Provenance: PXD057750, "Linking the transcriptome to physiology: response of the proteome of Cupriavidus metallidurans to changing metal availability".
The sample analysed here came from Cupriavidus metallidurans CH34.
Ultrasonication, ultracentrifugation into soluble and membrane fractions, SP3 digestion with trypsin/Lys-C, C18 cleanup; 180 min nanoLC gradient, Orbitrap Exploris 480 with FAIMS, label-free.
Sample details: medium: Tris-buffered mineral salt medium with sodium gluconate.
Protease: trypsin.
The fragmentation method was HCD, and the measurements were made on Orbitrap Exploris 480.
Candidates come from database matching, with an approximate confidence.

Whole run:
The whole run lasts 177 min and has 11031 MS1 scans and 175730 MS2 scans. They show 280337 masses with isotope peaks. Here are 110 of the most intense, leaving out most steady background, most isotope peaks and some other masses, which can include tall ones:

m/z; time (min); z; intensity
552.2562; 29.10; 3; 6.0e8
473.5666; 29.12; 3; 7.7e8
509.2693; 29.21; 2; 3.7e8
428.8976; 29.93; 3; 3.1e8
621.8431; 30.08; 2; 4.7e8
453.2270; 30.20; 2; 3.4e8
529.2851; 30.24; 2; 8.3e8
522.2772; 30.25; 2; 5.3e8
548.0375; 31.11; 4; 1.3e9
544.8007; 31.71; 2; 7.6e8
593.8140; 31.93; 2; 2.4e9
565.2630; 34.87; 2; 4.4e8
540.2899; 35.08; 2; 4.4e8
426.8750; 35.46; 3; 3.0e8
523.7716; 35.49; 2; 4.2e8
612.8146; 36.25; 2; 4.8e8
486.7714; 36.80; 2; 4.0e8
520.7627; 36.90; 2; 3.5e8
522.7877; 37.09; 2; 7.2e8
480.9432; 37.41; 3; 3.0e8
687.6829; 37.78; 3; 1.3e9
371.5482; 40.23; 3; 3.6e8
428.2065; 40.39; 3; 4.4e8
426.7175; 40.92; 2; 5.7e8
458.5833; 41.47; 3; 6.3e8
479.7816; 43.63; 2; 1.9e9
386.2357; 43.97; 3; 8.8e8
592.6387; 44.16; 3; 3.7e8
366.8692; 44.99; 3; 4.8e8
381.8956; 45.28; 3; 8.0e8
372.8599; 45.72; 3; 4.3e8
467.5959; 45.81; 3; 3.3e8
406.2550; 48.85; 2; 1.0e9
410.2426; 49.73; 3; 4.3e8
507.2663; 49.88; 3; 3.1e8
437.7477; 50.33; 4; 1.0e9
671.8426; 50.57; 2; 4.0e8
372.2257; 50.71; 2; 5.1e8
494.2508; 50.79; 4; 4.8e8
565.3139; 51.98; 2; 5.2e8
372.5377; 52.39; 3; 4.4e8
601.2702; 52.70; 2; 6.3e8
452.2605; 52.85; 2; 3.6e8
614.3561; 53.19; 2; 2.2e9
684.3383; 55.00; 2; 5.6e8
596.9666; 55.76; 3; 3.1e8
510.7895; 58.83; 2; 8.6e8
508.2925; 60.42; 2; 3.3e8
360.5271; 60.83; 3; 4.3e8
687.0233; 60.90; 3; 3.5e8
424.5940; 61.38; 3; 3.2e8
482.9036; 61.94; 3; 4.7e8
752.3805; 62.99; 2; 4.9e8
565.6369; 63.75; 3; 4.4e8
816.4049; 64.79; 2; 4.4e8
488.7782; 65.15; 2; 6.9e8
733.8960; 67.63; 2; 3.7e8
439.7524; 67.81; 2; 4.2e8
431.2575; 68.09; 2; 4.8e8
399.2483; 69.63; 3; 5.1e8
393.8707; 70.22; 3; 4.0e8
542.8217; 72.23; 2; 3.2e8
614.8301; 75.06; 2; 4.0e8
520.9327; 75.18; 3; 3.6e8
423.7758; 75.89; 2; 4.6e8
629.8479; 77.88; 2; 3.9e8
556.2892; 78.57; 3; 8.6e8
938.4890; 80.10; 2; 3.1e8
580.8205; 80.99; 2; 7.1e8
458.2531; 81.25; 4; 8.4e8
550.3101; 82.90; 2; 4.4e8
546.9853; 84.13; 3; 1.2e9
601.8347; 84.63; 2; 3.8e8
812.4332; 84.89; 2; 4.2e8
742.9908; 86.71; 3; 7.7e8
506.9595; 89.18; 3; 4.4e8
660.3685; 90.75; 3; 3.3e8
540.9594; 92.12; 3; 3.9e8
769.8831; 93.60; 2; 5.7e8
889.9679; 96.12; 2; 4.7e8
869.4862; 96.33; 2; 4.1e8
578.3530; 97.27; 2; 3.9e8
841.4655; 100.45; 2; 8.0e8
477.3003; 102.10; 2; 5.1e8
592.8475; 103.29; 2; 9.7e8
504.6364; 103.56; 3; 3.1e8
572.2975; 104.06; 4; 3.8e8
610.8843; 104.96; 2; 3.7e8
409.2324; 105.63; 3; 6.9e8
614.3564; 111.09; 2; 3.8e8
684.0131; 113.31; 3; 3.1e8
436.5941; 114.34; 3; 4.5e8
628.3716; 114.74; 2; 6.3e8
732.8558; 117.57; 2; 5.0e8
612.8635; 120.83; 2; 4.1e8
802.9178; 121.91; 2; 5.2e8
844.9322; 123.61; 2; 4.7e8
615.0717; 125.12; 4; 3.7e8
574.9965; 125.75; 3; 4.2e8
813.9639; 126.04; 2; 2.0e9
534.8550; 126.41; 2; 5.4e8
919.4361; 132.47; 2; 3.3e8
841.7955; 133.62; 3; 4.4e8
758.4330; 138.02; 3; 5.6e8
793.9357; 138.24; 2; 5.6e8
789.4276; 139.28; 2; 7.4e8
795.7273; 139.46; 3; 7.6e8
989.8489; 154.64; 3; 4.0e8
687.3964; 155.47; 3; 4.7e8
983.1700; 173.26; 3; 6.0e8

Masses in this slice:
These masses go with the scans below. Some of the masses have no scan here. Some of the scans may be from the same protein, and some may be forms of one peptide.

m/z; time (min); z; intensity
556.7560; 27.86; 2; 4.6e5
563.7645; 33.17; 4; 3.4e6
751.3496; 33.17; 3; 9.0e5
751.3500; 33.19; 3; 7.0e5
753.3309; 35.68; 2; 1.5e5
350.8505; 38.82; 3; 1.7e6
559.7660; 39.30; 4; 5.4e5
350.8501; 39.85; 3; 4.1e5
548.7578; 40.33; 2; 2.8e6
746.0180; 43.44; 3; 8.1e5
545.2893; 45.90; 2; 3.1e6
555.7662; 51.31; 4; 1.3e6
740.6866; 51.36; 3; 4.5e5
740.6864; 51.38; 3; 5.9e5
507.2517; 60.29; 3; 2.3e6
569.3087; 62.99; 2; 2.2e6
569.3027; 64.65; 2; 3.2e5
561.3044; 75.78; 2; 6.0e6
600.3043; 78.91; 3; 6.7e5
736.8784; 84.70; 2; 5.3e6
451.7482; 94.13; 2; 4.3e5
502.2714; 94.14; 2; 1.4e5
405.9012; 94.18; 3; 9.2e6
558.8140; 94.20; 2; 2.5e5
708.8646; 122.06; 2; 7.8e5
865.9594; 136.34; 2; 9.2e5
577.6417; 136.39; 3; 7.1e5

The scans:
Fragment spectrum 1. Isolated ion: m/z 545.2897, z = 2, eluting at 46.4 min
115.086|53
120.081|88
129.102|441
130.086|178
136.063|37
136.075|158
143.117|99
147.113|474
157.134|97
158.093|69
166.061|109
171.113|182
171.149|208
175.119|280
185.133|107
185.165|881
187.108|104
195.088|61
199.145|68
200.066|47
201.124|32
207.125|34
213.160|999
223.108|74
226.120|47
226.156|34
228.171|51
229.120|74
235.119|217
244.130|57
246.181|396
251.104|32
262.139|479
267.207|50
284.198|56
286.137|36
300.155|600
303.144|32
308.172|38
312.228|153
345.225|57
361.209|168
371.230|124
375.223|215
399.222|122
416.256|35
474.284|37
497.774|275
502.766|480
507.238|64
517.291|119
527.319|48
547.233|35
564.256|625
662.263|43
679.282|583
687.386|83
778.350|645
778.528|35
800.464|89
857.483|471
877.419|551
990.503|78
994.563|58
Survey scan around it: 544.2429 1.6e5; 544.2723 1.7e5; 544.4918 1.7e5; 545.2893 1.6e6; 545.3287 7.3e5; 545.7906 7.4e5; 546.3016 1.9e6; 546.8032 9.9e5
Top hit: VLVVDGGGSMR
Chance of being right: 0.99
Peaks accounted for: 213.160 is b2; 185.165 is a2; 778.350 is y8; 564.256 is y6; 679.282 is y7; 877.419 is y9; 175.119 is y1; 171.149 is int. VV-CO; 312.228 is b3; 990.503 is y10; 158.093 is y1-NH3; 199.145 is int. VV; 507.238 is y5; 547.233 is y6-NH3

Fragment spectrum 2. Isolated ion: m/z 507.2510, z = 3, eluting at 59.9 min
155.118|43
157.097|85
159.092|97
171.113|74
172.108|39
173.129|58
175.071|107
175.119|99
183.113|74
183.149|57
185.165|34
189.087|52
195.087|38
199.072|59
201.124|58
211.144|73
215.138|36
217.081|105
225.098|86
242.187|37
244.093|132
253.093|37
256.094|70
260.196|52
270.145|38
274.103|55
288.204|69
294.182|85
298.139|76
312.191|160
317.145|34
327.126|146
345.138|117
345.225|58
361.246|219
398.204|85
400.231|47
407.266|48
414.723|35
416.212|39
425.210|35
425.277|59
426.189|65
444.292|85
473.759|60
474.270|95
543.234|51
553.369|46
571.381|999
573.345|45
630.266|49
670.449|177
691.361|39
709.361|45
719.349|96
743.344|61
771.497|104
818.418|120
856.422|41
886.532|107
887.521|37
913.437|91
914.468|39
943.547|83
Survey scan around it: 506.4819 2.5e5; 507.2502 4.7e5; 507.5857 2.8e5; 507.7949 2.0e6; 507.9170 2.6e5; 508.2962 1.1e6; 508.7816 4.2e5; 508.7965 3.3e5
Top hit: DSEELKVC(+57.02)DVGIR
Chance of being right: 0.90
Peaks accounted for: 818.418 is y7; 175.071 is a2; 175.119 is y1; 719.349 is y6; 444.292 is y4; 288.204 is y2; 473.759 is y8++; 345.225 is y3
Probably co-isolated: AGDTVPITLK/2 at m/z 507.79, with 244.093 is b3; 260.196 is y2; 345.138 is b4; 361.246 is y3; 571.381 is y5; 670.449 is y6; 771.497 is y7; 943.547 is y9

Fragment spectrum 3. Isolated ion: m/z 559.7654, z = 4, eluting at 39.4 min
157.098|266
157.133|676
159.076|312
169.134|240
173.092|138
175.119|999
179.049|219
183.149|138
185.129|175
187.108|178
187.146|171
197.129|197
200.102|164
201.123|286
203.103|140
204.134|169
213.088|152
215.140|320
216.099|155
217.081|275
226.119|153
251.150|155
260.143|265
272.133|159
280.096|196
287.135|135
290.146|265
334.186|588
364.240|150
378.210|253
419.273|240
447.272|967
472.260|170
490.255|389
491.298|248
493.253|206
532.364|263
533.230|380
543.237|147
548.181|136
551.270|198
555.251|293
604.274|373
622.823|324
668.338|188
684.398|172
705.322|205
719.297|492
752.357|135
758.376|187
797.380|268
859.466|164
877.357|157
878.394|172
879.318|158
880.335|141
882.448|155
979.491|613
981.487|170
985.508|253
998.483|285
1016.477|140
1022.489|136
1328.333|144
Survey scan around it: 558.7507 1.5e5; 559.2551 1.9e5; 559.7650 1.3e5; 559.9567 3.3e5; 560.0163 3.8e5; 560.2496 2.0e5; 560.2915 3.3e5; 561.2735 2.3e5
Top hit: M(+15.99)KPVMKPVTTDIC(+57.02)DANEDR
Chance of being right: 0.50
Other possibilities: MKPVM(+15.99)KPVTTDIC(+57.02)DANEDR [0.40]
Same sequence; the site is what is uncertain.
Peaks accounted for (top candidate): 175.119 is y1; 719.297 is y6; 533.230 is y4; 604.274 is y5; 622.823 is b11++; 290.146 is y2; 472.260 is b4; 272.133 is y2-H2O

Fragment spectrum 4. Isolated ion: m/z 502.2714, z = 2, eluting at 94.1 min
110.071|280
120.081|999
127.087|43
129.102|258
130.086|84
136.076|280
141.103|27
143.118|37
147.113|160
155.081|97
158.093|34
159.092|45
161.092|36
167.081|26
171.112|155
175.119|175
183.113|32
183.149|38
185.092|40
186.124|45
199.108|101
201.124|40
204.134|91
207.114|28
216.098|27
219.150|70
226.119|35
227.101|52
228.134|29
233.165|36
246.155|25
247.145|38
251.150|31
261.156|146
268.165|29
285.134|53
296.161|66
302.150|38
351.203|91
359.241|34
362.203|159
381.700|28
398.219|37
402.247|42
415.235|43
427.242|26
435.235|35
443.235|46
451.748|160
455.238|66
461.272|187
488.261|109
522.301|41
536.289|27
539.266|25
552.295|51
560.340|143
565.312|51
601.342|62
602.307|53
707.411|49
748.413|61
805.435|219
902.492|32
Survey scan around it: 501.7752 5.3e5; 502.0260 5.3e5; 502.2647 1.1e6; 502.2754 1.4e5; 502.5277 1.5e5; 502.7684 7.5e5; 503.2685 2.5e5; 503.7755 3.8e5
Top hit: TPGFLHFGK
Chance of being right: 0.99
Peaks accounted for: 120.081 is immonium F; 110.071 is immonium H; 129.102 is y1-H2O; 805.435 is y7; 451.748 is y8++; 147.113 is y1; 171.112 is a2; 488.261 is y4; 199.108 is b2; 155.081 is int. PG; 351.203 is y3; 204.134 is y2; 130.086 is y1-NH3; 455.238 is int. GFLH; 601.342 is y5; 748.413 is y6; 285.134 is int. HF; 552.295 is int. PGFLH; 443.235 is y8-NH3++; 186.124 is y2-H2O; 127.087 is int. PG-CO; 415.235 is int. PGFL; 302.150 is int. PGF; 398.219 is int. FLH; 902.492 is y8; 251.150 is int. LH; 228.134 is a3

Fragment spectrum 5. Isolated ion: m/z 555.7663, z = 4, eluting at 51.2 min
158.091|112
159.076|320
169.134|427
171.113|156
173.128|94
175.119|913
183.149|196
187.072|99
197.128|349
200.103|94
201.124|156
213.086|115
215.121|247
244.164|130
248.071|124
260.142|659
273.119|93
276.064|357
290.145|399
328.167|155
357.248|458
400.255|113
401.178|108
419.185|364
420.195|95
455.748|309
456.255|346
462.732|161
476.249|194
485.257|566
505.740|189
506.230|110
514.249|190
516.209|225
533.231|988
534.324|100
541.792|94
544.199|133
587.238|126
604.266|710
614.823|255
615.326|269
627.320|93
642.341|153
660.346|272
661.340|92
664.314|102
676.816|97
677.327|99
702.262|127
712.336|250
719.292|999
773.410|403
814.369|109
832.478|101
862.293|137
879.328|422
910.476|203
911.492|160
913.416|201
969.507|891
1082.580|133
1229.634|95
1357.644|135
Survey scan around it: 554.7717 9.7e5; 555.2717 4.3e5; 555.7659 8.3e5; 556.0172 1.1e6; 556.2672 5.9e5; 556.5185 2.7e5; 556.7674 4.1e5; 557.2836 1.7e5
Top hit: MKPVMKPVTTDIC(+57.02)DANEDR
Chance of being right: 0.99
Peaks accounted for: 719.292 is y6; 533.231 is y4; 175.119 is y1; 604.266 is y5; 260.142 is b2; 169.134 is int. PV-CO; 879.328 is y7; 290.145 is y2; 419.185 is y3; 276.064 is int. C(+57.02)D; 197.128 is int. PV; 159.076 is int. DA-CO; 615.326 is b11++ iso1; 614.823 is b11++; 516.209 is y4-NH3; 514.249 is int. PVTTD; 201.124 is int. VT; 328.167 is int. PVM; 862.293 is y7-NH3; 702.262 is y6-NH3; 587.238 is y5-NH3; 248.071 is int. C(+57.02)D-CO; 158.091 is y1-NH3; 401.178 is y3-H2O; 187.072 is int. DA; 173.128 is int. VT-CO; 273.119 is y2-NH3

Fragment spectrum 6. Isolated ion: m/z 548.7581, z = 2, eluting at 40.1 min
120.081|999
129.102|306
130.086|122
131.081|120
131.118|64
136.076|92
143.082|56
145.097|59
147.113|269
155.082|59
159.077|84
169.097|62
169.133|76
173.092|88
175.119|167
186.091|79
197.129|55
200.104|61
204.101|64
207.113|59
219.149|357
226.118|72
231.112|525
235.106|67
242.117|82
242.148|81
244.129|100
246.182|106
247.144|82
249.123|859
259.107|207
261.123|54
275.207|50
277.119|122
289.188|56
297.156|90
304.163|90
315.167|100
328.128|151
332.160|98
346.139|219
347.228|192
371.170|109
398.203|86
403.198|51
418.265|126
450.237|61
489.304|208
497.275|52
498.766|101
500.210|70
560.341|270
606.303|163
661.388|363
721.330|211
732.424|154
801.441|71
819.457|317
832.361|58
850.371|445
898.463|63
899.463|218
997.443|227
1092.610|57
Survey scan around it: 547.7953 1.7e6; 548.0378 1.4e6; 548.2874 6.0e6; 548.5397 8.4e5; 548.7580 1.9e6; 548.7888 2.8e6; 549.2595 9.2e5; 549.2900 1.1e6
Top hit: VFEDNSMVR
Chance of being right: 0.99
Peaks accounted for: 120.081 is immonium F; 850.371 is y7; 219.149 is a2; 997.443 is y8; 721.330 is y6; 175.119 is y1; 606.303 is y5; 247.144 is b2; 832.361 is y7-H2O
Probably co-isolated: EFSATAAATVK/2 at m/z 548.29, with 147.113 is y1; 246.182 is y2; 277.119 is b2; 347.228 is y3; 418.265 is y4; 489.304 is y5; 560.341 is y6; 661.388 is y7; 732.424 is y8; 819.457 is y9

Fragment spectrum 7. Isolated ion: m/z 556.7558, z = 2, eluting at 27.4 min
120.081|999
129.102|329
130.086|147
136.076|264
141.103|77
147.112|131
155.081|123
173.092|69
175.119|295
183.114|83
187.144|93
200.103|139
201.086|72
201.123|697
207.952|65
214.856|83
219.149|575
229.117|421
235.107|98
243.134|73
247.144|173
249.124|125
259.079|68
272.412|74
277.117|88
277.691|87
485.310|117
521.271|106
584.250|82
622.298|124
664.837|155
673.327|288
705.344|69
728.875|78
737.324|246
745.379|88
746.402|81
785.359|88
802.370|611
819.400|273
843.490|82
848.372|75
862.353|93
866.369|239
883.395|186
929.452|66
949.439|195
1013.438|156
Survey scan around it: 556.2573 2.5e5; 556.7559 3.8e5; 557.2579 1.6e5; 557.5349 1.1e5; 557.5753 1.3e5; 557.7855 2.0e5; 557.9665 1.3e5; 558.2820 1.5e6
Relative to scan 6, this peptide measures about 16.00 Da heavier. Shared peaks include that scan's b2 and y1. Shifted by that mass: that scan's y5 to 622.298, y6 to 737.324, y7 to 866.369, y8 to 1013.438.
Top hit: VFEDNSM(+15.99)VR
Chance of being right: 0.99
Peaks accounted for: 120.081 is immonium F; 802.370 is y7-CH4SO; 219.149 is a2; 175.119 is y1; 673.327 is y6-CH4SO; 737.324 is y6; 866.369 is y7; 949.439 is y8-CH4SO; 247.144 is b2; 1013.438 is y8; 622.298 is y5

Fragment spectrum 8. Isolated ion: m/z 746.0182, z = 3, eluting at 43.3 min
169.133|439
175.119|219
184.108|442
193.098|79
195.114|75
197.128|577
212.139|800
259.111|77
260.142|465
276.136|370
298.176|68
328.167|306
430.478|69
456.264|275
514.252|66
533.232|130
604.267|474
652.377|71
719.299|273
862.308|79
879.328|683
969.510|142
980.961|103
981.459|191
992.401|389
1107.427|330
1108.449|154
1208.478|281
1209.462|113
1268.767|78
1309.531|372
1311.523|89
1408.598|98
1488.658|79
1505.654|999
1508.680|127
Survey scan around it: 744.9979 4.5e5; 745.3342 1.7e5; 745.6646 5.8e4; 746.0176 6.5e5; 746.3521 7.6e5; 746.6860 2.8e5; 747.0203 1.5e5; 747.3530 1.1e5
Against scan 5, this peptide measures about 16.00 Da heavier. The peaks in common include that scan's b2, y1, y4, y5, y6 and y7.
Top hit: MKPVM(+15.99)KPVTTDIC(+57.02)DANEDR
Chance of being right: 0.70
Other possibilities: M(+15.99)KPVMKPVTTDIC(+57.02)DANEDR [0.30]
Same sequence; the site is what is uncertain.
Peaks accounted for (top candidate): 1505.654 is y13; 879.328 is y7; 197.128 is int. PV; 604.267 is y5; 260.142 is b2; 169.133 is int. PV-CO; 992.401 is y8; 1309.531 is y11; 276.136 is int. M(+15.99)K; 1107.427 is y9; 1208.478 is y10; 456.264 is b4; 719.299 is y6; 175.119 is y1; 533.232 is y4; 1408.598 is y12; 862.308 is y7-NH3; 298.176 is int. PVT; 514.252 is int. PVTTD

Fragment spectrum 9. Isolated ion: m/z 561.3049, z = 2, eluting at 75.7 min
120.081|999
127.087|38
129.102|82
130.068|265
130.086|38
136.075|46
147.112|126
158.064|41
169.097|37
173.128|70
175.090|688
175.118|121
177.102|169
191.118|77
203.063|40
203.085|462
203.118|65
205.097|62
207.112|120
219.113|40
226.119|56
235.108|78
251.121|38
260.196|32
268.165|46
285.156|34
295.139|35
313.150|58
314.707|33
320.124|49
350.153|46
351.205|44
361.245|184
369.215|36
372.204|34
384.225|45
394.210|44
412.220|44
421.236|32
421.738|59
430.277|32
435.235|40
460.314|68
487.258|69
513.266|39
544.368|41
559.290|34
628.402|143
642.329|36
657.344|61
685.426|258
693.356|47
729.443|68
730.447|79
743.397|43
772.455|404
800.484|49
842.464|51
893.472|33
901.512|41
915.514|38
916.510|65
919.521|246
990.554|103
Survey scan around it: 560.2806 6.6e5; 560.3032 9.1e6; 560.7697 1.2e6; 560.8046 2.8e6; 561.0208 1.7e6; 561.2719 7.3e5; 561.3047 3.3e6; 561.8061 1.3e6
Top hit: MAFSGPAVTLK
Chance of being right: 0.99
Peaks accounted for: 120.081 is immonium F; 175.090 is a2; 203.085 is b2; 772.455 is y8; 685.426 is y7; 919.521 is y9; 361.245 is y3; 628.402 is y6; 147.112 is y1; 207.112 is int. FS-CO; 990.554 is y10; 129.102 is y1-H2O; 235.108 is int. FS; 191.118 is int. AF-CO; 460.314 is y4; 313.150 is int. SGPA; 226.119 is int. GPA; 350.153 is b3; 268.165 is int. PAV; 901.512 is y9-H2O; 219.113 is int. AF; 130.086 is y1-NH3; 169.097 is int. PA; 369.215 is int. PAVT; 314.707 is y6++; 260.196 is y2

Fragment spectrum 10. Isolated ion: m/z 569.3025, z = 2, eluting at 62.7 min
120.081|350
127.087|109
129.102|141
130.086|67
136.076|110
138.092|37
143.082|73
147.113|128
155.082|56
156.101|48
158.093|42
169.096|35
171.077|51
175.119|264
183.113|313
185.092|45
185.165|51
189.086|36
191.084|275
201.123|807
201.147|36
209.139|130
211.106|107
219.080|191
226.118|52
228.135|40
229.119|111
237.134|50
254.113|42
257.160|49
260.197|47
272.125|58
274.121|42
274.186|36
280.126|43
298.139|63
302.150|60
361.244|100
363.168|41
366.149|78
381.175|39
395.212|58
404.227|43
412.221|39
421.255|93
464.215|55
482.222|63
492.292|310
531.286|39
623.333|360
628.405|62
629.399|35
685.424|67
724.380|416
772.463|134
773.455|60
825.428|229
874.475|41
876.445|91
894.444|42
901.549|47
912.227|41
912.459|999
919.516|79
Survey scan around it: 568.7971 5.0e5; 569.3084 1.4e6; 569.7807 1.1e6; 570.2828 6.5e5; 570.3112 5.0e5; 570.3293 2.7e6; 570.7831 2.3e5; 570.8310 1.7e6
Against scan 9, the neutral mass is about 16.00 Da heavier. The peaks in common include scan 9's y1, y2, y3, y6, y7, y8 and y9. Moved by the same mass: that scan's b2 to 219.080, b3 to 366.149.
Top hit: M(+15.99)AFSGPAVTLK
Chance of being right: 0.99
Peaks accounted for: 120.081 is immonium F; 191.084 is a2; 219.080 is b2; 129.102 is y1-H2O; 772.463 is y8; 147.113 is y1; 361.244 is y3; 919.516 is y9; 366.149 is b3; 130.086 is y1-NH3; 685.424 is y7; 628.405 is y6; 302.150 is b3-CH4SO; 155.082 is b2-CH4SO; 226.118 is int. GPA; 260.197 is y2; 363.168 is int. AFSG

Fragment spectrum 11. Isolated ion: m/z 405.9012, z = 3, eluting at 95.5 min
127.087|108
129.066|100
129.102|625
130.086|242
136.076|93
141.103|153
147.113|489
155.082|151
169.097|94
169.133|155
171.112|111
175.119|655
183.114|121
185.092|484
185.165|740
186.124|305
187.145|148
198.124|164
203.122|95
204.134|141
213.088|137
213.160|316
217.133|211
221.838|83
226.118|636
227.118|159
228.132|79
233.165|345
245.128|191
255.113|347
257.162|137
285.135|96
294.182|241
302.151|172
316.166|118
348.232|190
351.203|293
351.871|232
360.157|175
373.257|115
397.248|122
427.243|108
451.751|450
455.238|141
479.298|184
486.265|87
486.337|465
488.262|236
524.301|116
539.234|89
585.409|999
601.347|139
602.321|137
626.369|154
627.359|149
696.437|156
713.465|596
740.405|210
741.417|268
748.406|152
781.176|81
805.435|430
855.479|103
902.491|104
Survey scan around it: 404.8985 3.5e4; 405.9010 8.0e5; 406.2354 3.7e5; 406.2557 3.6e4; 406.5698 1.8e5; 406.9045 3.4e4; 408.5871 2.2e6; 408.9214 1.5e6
Compared with scan 4, the neutral mass is about 212.15 Da heavier. The peaks in common include scan 4's y1, y2, y3, y4, y5, y7, y8 and y8++.
Top hit: VLTPGFLHFGK
Chance of being right: 0.99
Peaks accounted for: 185.165 is a2; 129.102 is y1-H2O; 147.113 is y1; 451.751 is y8++; 805.435 is y7; 213.160 is b2; 186.124 is y2-H2O; 351.203 is y3; 130.086 is y1-NH3; 488.262 is y4; 302.151 is int. PGF; 204.134 is y2; 455.238 is int. GFLH; 601.347 is y5; 902.491 is y8

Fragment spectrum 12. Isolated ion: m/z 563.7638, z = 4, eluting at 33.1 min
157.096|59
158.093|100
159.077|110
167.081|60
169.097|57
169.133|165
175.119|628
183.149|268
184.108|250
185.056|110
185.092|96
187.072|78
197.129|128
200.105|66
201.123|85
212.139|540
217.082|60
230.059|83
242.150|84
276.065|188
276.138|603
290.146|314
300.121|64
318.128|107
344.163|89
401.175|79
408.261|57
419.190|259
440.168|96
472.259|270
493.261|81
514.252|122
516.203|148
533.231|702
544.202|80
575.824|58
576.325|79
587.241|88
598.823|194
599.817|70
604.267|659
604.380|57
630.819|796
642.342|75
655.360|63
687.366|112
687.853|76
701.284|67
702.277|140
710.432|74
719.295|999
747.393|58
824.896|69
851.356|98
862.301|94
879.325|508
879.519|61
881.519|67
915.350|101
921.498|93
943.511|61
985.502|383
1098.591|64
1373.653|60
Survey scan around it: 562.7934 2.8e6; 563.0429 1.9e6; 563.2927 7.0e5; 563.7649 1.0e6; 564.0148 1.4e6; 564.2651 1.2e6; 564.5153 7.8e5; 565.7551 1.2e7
Compared with scan 5, the neutral mass is about 31.99 Da heavier. The peaks in common include scan 5's y1, y2, y3, y4, y5, y6 and y7. Shifted by that mass, divided by the ion's charge: that scan's b11++ to 630.819.
Top hit: M(+15.99)KPVM(+15.99)KPVTTDIC(+57.02)DANEDR
Chance of being right: 0.99
Peaks accounted for: 719.295 is y6; 630.819 is b11++; 533.231 is y4; 604.267 is y5; 175.119 is y1; 276.138 is b2; 212.139 is b2-CH4SO; 879.325 is y7; 290.146 is y2; 472.259 is b4; 419.190 is y3; 276.065 is int. C(+57.02)D; 169.133 is int. PV-CO; 516.203 is y4-NH3; 702.277 is y6-NH3; 197.129 is int. PV; 514.252 is int. PVTTD; 687.366 is b12++; 159.077 is int. DA-CO; 318.128 is int. TTD; 158.093 is y1-NH3; 440.168 is y7++; 862.301 is y7-NH3; 344.163 is int. PVM(+15.99); 587.241 is y5-NH3; 201.123 is int. VT; 401.175 is y3-H2O; 187.072 is int. DA; 824.896 is b14++; 701.284 is y6-H2O; 300.121 is int. TTD-H2O; 943.511 is b8; 217.082 is int. TD; 747.393 is b6; 408.261 is b4-CH4SO

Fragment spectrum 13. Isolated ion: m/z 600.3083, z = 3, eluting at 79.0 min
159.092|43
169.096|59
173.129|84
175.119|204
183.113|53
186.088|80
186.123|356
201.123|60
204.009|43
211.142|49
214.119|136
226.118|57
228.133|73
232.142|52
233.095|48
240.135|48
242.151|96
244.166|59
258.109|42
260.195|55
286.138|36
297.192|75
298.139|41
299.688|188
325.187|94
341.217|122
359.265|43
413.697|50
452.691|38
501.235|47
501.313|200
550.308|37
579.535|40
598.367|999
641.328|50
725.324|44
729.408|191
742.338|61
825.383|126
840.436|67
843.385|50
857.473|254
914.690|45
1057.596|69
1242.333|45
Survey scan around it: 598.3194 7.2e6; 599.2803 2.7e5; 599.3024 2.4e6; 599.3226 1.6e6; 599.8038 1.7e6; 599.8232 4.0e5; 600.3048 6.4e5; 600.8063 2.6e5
Top hit: NVGQEDVTVQMPGAVVR
Chance of being right: 0.99
Peaks accounted for: 598.367 is y6; 186.123 is a2; 857.473 is y8; 175.119 is y1; 501.313 is y5; 729.408 is y7; 299.688 is y6++; 214.119 is b2; 325.187 is int. PGAV; 173.129 is int. VT-CO; 186.088 is int. GQ; 228.133 is int. VQ; 840.436 is y8-NH3; 742.338 is b7; 201.123 is int. VT; 226.118 is int. PGA; 183.113 is int. VT-H2O; 843.385 is b8; 258.109 is int. QE

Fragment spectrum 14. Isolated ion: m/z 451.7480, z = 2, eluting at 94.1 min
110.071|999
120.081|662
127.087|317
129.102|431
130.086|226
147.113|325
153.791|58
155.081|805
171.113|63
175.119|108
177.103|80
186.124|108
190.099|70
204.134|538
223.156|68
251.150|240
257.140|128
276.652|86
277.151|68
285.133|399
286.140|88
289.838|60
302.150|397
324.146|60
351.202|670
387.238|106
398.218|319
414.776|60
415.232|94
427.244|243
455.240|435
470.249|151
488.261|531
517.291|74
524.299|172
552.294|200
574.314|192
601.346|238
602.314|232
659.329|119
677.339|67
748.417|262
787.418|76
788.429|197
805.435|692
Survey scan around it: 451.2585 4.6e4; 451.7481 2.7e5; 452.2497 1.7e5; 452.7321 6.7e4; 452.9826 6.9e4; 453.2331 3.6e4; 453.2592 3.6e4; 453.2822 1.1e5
Compared with scan 4, this peptide measures about 101.05 Da lighter. The peaks in common include scan 4's y1, y2, y3, y4, y5, y6 and y7.
Top hit: PGFLHFGK
Chance of being right: 0.99
Peaks accounted for: 110.071 is immonium H; 155.081 is b2; 805.435 is y7; 351.202 is y3; 120.081 is immonium F; 204.134 is y2; 488.261 is y4; 455.240 is int. GFLH; 129.102 is y1-H2O; 285.133 is int. HF; 302.150 is b3; 147.113 is y1; 398.218 is int. FLH; 127.087 is a2; 748.417 is y6; 251.150 is int. LH; 601.346 is y5; 130.086 is y1-NH3; 552.294 is b5; 524.299 is a5; 470.249 is y4-H2O; 257.140 is int. HF-CO; 186.124 is y2-H2O; 387.238 is a4; 415.232 is b4; 276.652 is b5++; 223.156 is int. LH-CO

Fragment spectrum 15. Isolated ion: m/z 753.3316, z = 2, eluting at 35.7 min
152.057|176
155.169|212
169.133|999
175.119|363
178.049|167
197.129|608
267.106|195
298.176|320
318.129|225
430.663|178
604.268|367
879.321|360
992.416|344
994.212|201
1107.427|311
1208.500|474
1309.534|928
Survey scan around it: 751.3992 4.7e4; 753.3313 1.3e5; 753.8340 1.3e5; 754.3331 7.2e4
Against scan 5, the neutral mass is about 714.39 Da lighter. The peaks in common include that scan's y1, y5 and y7.
Top hit: PVTTDIC(+57.02)DANEDR
Chance of being right: 0.99
Peaks accounted for: 169.133 is a2; 1309.534 is y11; 197.129 is b2; 604.268 is y5; 175.119 is y1; 879.321 is y7; 992.416 is y8; 298.176 is b3; 1107.427 is y9; 318.129 is int. TTD

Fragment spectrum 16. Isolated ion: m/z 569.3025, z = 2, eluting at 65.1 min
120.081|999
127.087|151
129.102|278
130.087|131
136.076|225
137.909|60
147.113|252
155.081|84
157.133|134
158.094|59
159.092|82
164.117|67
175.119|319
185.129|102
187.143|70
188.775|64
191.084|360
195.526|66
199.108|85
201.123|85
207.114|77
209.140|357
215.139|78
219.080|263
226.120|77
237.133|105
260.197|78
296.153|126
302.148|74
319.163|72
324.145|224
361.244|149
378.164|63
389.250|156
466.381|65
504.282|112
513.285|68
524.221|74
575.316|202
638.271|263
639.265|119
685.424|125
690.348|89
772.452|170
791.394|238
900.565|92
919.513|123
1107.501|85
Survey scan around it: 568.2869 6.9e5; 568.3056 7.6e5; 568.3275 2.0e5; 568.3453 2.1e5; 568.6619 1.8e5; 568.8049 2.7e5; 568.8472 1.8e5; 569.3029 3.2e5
The same precursor as scan 10, but 2 min later. Recurring here: that scan's b2, y1, y2, y3, y7 and y8.
Top hit: M(+15.99)AFSGPAVTLK
Chance of being right: 0.99
Peaks accounted for: 120.081 is immonium F; 191.084 is a2; 129.102 is y1-H2O; 219.080 is b2; 147.113 is y1; 772.452 is y8; 361.244 is y3; 130.087 is y1-NH3; 685.424 is y7; 155.081 is b2-CH4SO; 260.197 is y2; 226.120 is int. GPA; 302.148 is b3-CH4SO

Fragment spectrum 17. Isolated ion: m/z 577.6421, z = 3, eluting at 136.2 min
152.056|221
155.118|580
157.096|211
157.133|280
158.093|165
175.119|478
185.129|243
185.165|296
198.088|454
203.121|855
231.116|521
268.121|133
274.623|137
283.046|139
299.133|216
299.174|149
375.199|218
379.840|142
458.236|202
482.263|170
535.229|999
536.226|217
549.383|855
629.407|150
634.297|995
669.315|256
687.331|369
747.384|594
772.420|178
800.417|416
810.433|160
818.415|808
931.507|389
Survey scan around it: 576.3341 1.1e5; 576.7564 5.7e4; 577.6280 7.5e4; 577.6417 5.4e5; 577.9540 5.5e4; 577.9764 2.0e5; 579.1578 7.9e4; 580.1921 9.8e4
Top hit: TTGEIGAGLLALVC(+57.02)AER
Chance of being right: 0.99
Peaks accounted for: 535.229 is y4; 634.297 is y5; 818.415 is y7; 747.384 is y6; 175.119 is y1; 800.417 is b9; 931.507 is y8; 687.331 is b8; 157.133 is int. LA-CO; 669.315 is b8-H2O; 185.129 is int. LA; 375.199 is y3; 772.420 is a9; 158.093 is y1-NH3; 299.174 is int. IGAG; 268.121 is y4++

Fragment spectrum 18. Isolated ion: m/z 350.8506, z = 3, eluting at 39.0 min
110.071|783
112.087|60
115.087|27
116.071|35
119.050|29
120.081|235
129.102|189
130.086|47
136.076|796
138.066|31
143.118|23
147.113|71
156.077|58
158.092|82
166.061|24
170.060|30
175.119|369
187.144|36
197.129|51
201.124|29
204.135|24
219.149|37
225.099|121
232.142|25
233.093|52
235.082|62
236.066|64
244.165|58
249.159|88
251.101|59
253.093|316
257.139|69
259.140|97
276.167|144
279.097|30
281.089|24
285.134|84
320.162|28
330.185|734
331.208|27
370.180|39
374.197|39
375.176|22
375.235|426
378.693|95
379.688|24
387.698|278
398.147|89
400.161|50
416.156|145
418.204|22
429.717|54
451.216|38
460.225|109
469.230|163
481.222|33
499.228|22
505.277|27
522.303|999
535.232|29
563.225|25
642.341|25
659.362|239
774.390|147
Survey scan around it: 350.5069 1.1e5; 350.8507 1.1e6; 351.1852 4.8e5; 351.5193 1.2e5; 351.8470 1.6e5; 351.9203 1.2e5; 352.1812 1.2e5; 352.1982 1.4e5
Top hit: LYDHFVTR
Chance of being right: 0.99
Peaks accounted for: 522.303 is y4; 136.076 is immonium Y; 110.071 is immonium H; 330.185 is y5++; 375.235 is y3; 175.119 is y1; 253.093 is int. DH; 387.698 is y6++; 659.362 is y5; 120.081 is immonium F; 469.230 is y7++; 774.390 is y6; 416.156 is int. YDH; 276.167 is y2; 225.099 is int. DH-CO; 460.225 is y7-H2O++; 378.693 is y6-H2O++; 249.159 is a2; 285.134 is int. HF; 158.092 is y1-NH3; 257.139 is int. HF-CO; 112.087 is immonium R-NH3; 251.101 is int. YD-CO; 400.161 is int. DHF; 279.097 is int. YD; 201.124 is int. VT; 505.277 is y4-NH3; 642.341 is y5-NH3; 563.225 is int. YDHF; 499.228 is int. DHFV

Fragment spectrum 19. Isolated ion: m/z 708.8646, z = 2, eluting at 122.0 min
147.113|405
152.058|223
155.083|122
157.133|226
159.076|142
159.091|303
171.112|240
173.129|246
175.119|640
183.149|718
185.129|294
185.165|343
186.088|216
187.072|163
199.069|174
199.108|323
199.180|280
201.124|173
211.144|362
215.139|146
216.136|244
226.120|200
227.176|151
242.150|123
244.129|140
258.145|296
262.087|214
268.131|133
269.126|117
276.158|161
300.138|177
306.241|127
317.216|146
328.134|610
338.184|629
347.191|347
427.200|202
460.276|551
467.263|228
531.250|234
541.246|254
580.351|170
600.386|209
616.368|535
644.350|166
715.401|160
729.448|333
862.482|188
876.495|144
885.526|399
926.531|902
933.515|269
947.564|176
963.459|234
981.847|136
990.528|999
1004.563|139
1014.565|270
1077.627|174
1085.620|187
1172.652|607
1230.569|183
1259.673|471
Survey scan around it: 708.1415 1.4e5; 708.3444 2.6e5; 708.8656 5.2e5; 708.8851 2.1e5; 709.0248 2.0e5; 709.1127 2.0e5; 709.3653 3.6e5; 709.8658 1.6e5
Top hit: C(+39.99)ALVGGM(+15.99)LGVLAEK
Chance of being right: 0.70
Other possibilities: another sequence or form [0.30]
Peaks accounted for: 990.528 is y10; 926.531 is y10-CH4SO; 328.134 is b3; 460.276 is y4; 616.368 is y6; 147.113 is y1; 347.191 is y3; 729.448 is y7; 258.145 is y2-H2O; 933.515 is y9; 541.246 is b6; 467.263 is y9++; 262.087 is int. GGM(+15.99); 427.200 is b4; 300.138 is a3; 276.158 is y2; 876.495 is y8

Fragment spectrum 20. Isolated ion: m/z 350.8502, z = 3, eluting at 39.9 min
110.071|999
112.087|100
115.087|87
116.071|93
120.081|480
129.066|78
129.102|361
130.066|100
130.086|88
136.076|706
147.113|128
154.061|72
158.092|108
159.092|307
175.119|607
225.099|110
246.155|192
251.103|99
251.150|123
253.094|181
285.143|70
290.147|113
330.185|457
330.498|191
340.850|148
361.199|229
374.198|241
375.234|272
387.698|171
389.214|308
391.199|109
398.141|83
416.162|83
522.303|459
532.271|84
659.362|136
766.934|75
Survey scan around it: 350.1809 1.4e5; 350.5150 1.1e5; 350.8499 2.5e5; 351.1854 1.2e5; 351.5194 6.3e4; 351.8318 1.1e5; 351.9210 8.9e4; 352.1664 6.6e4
The same precursor as scan 18. The peaks in common include scan 18's y1, y3, y4, y5, y5++ and y6++.
Top hit: LYDHFVTR
Chance of being right: 0.99
Peaks accounted for: 110.071 is immonium H; 136.076 is immonium Y; 175.119 is y1; 120.081 is immonium F; 522.303 is y4; 330.185 is y5++; 375.234 is y3; 253.094 is int. DH; 387.698 is y6++; 659.362 is y5; 225.099 is int. DH-CO; 158.092 is y1-NH3; 112.087 is immonium R-NH3

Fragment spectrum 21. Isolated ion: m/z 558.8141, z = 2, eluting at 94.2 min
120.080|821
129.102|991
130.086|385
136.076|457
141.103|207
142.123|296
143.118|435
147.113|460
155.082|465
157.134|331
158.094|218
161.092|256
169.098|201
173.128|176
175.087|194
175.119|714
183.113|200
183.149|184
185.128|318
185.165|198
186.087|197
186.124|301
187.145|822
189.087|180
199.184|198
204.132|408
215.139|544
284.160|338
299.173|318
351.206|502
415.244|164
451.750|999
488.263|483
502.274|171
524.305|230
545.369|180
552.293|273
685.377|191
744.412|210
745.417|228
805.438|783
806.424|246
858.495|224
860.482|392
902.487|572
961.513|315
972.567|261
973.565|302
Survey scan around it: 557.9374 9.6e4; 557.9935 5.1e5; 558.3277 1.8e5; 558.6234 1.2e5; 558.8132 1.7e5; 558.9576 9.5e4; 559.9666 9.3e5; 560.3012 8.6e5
Relative to scan 11, this peptide measures about 99.07 Da lighter. The two peak together, so the shorter may have broken off the longer in the ion source. Recurring here: that scan's y1, y2, y3, y4, y7, y8 and y8++.
Top hit: LTPGFLHFGK
Chance of being right: 0.99
Peaks accounted for: 451.750 is y8++; 129.102 is y1-H2O; 187.145 is a2; 120.080 is immonium F; 805.438 is y7; 902.487 is y8; 215.139 is b2; 351.206 is y3; 488.263 is y4; 147.113 is y1; 204.132 is y2; 130.086 is y1-NH3; 186.124 is y2-H2O; 552.293 is int. PGFLH; 502.274 is y9++

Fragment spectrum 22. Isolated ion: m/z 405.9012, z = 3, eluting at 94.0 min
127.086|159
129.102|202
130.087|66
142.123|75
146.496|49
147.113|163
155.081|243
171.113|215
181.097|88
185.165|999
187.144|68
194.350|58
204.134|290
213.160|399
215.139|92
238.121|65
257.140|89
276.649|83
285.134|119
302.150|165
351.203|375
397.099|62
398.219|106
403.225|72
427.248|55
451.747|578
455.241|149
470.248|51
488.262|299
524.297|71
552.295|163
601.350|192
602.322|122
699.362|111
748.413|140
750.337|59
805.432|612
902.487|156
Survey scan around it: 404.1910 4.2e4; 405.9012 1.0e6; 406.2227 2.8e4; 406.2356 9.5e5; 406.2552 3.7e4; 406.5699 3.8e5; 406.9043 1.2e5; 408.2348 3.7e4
The same precursor as scan 11, but 2 min earlier. The peaks in common include that scan's y1, y2, y3, y4, y5, y7, y8 and y8++.
Top hit: VLTPGFLHFGK
Chance of being right: 0.99
Peaks accounted for: 185.165 is a2; 805.432 is y7; 451.747 is y8++; 213.160 is b2; 351.203 is y3; 488.262 is y4; 204.134 is y2; 155.081 is int. PG; 129.102 is y1-H2O; 601.350 is y5; 302.150 is int. PGF; 552.295 is int. PGFLH; 147.113 is y1; 127.086 is int. PG-CO; 902.487 is y8; 455.241 is int. GFLH; 748.413 is y6; 285.134 is int. HF; 699.362 is int. PGFLHF; 398.219 is int. FLH; 215.139 is int. LT; 257.140 is int. HF-CO; 403.225 is y7++; 187.144 is int. LT-CO; 130.087 is y1-NH3; 470.248 is y4-H2O

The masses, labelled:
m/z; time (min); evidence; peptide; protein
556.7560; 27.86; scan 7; VFEDNSM(+15.99)VR; rraA
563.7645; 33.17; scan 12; M(+15.99)KPVM(+15.99)KPVTTDIC(+57.02)DANEDR; rraA
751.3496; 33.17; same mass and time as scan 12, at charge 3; M(+15.99)KPVM(+15.99)KPVTTDIC(+57.02)DANEDR; rraA
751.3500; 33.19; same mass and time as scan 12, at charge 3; M(+15.99)KPVM(+15.99)KPVTTDIC(+57.02)DANEDR; rraA
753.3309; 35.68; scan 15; PVTTDIC(+57.02)DANEDR; rraA
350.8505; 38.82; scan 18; LYDHFVTR; dtd
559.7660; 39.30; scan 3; M(+15.99)KPVMKPVTTDIC(+57.02)DANEDR (site uncertain); rraA
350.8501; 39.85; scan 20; LYDHFVTR; dtd
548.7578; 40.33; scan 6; VFEDNSMVR; rraA
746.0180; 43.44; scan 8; MKPVM(+15.99)KPVTTDIC(+57.02)DANEDR (site uncertain); rraA
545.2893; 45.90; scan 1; VLVVDGGGSMR; rraA
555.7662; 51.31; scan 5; MKPVMKPVTTDIC(+57.02)DANEDR; rraA
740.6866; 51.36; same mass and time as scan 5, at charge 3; MKPVMKPVTTDIC(+57.02)DANEDR; rraA
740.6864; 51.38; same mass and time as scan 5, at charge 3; MKPVMKPVTTDIC(+57.02)DANEDR; rraA
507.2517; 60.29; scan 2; DSEELKVC(+57.02)DVGIR; rraA
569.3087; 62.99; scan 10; M(+15.99)AFSGPAVTLK; rraA
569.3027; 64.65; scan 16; M(+15.99)AFSGPAVTLK; rraA
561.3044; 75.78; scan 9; MAFSGPAVTLK; rraA
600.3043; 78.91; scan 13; NVGQEDVTVQMPGAVVR; rraA
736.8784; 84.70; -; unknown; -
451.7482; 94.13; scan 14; PGFLHFGK; rraA
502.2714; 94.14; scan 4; TPGFLHFGK; rraA
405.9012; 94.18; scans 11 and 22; VLTPGFLHFGK; rraA
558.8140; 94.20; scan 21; LTPGFLHFGK; rraA
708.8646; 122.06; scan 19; C(+39.99)ALVGGM(+15.99)LGVLAEK (uncertain); rraA, if the peptide is right
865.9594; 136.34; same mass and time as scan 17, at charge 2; TTGEIGAGLLALVC(+57.02)AER; dtd
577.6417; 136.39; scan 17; TTGEIGAGLLALVC(+57.02)AER; dtd

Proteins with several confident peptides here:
- Scans 1, 2, 3, 4, 5, 6, 7, 8, 9, 10, 11, 12, 13, 14, 15, 16, 21 and 22: 11 peptides of 4-hydroxy-4-methyl-2-oxoglutarate aldolase (rraA, Q1LNL1). These scans cover residues 1-19, 27-37, 39-58, 69-79, 107-119 and 132-148 of its 170 residues. Scan 19 may belong here too.
- Scans 17, 18 and 20: 2 peptides of D-aminoacyl-tRNA deacylase (dtd, Q1LRC2). These scans cover residues 19-35 and 110-117 of its 156 residues.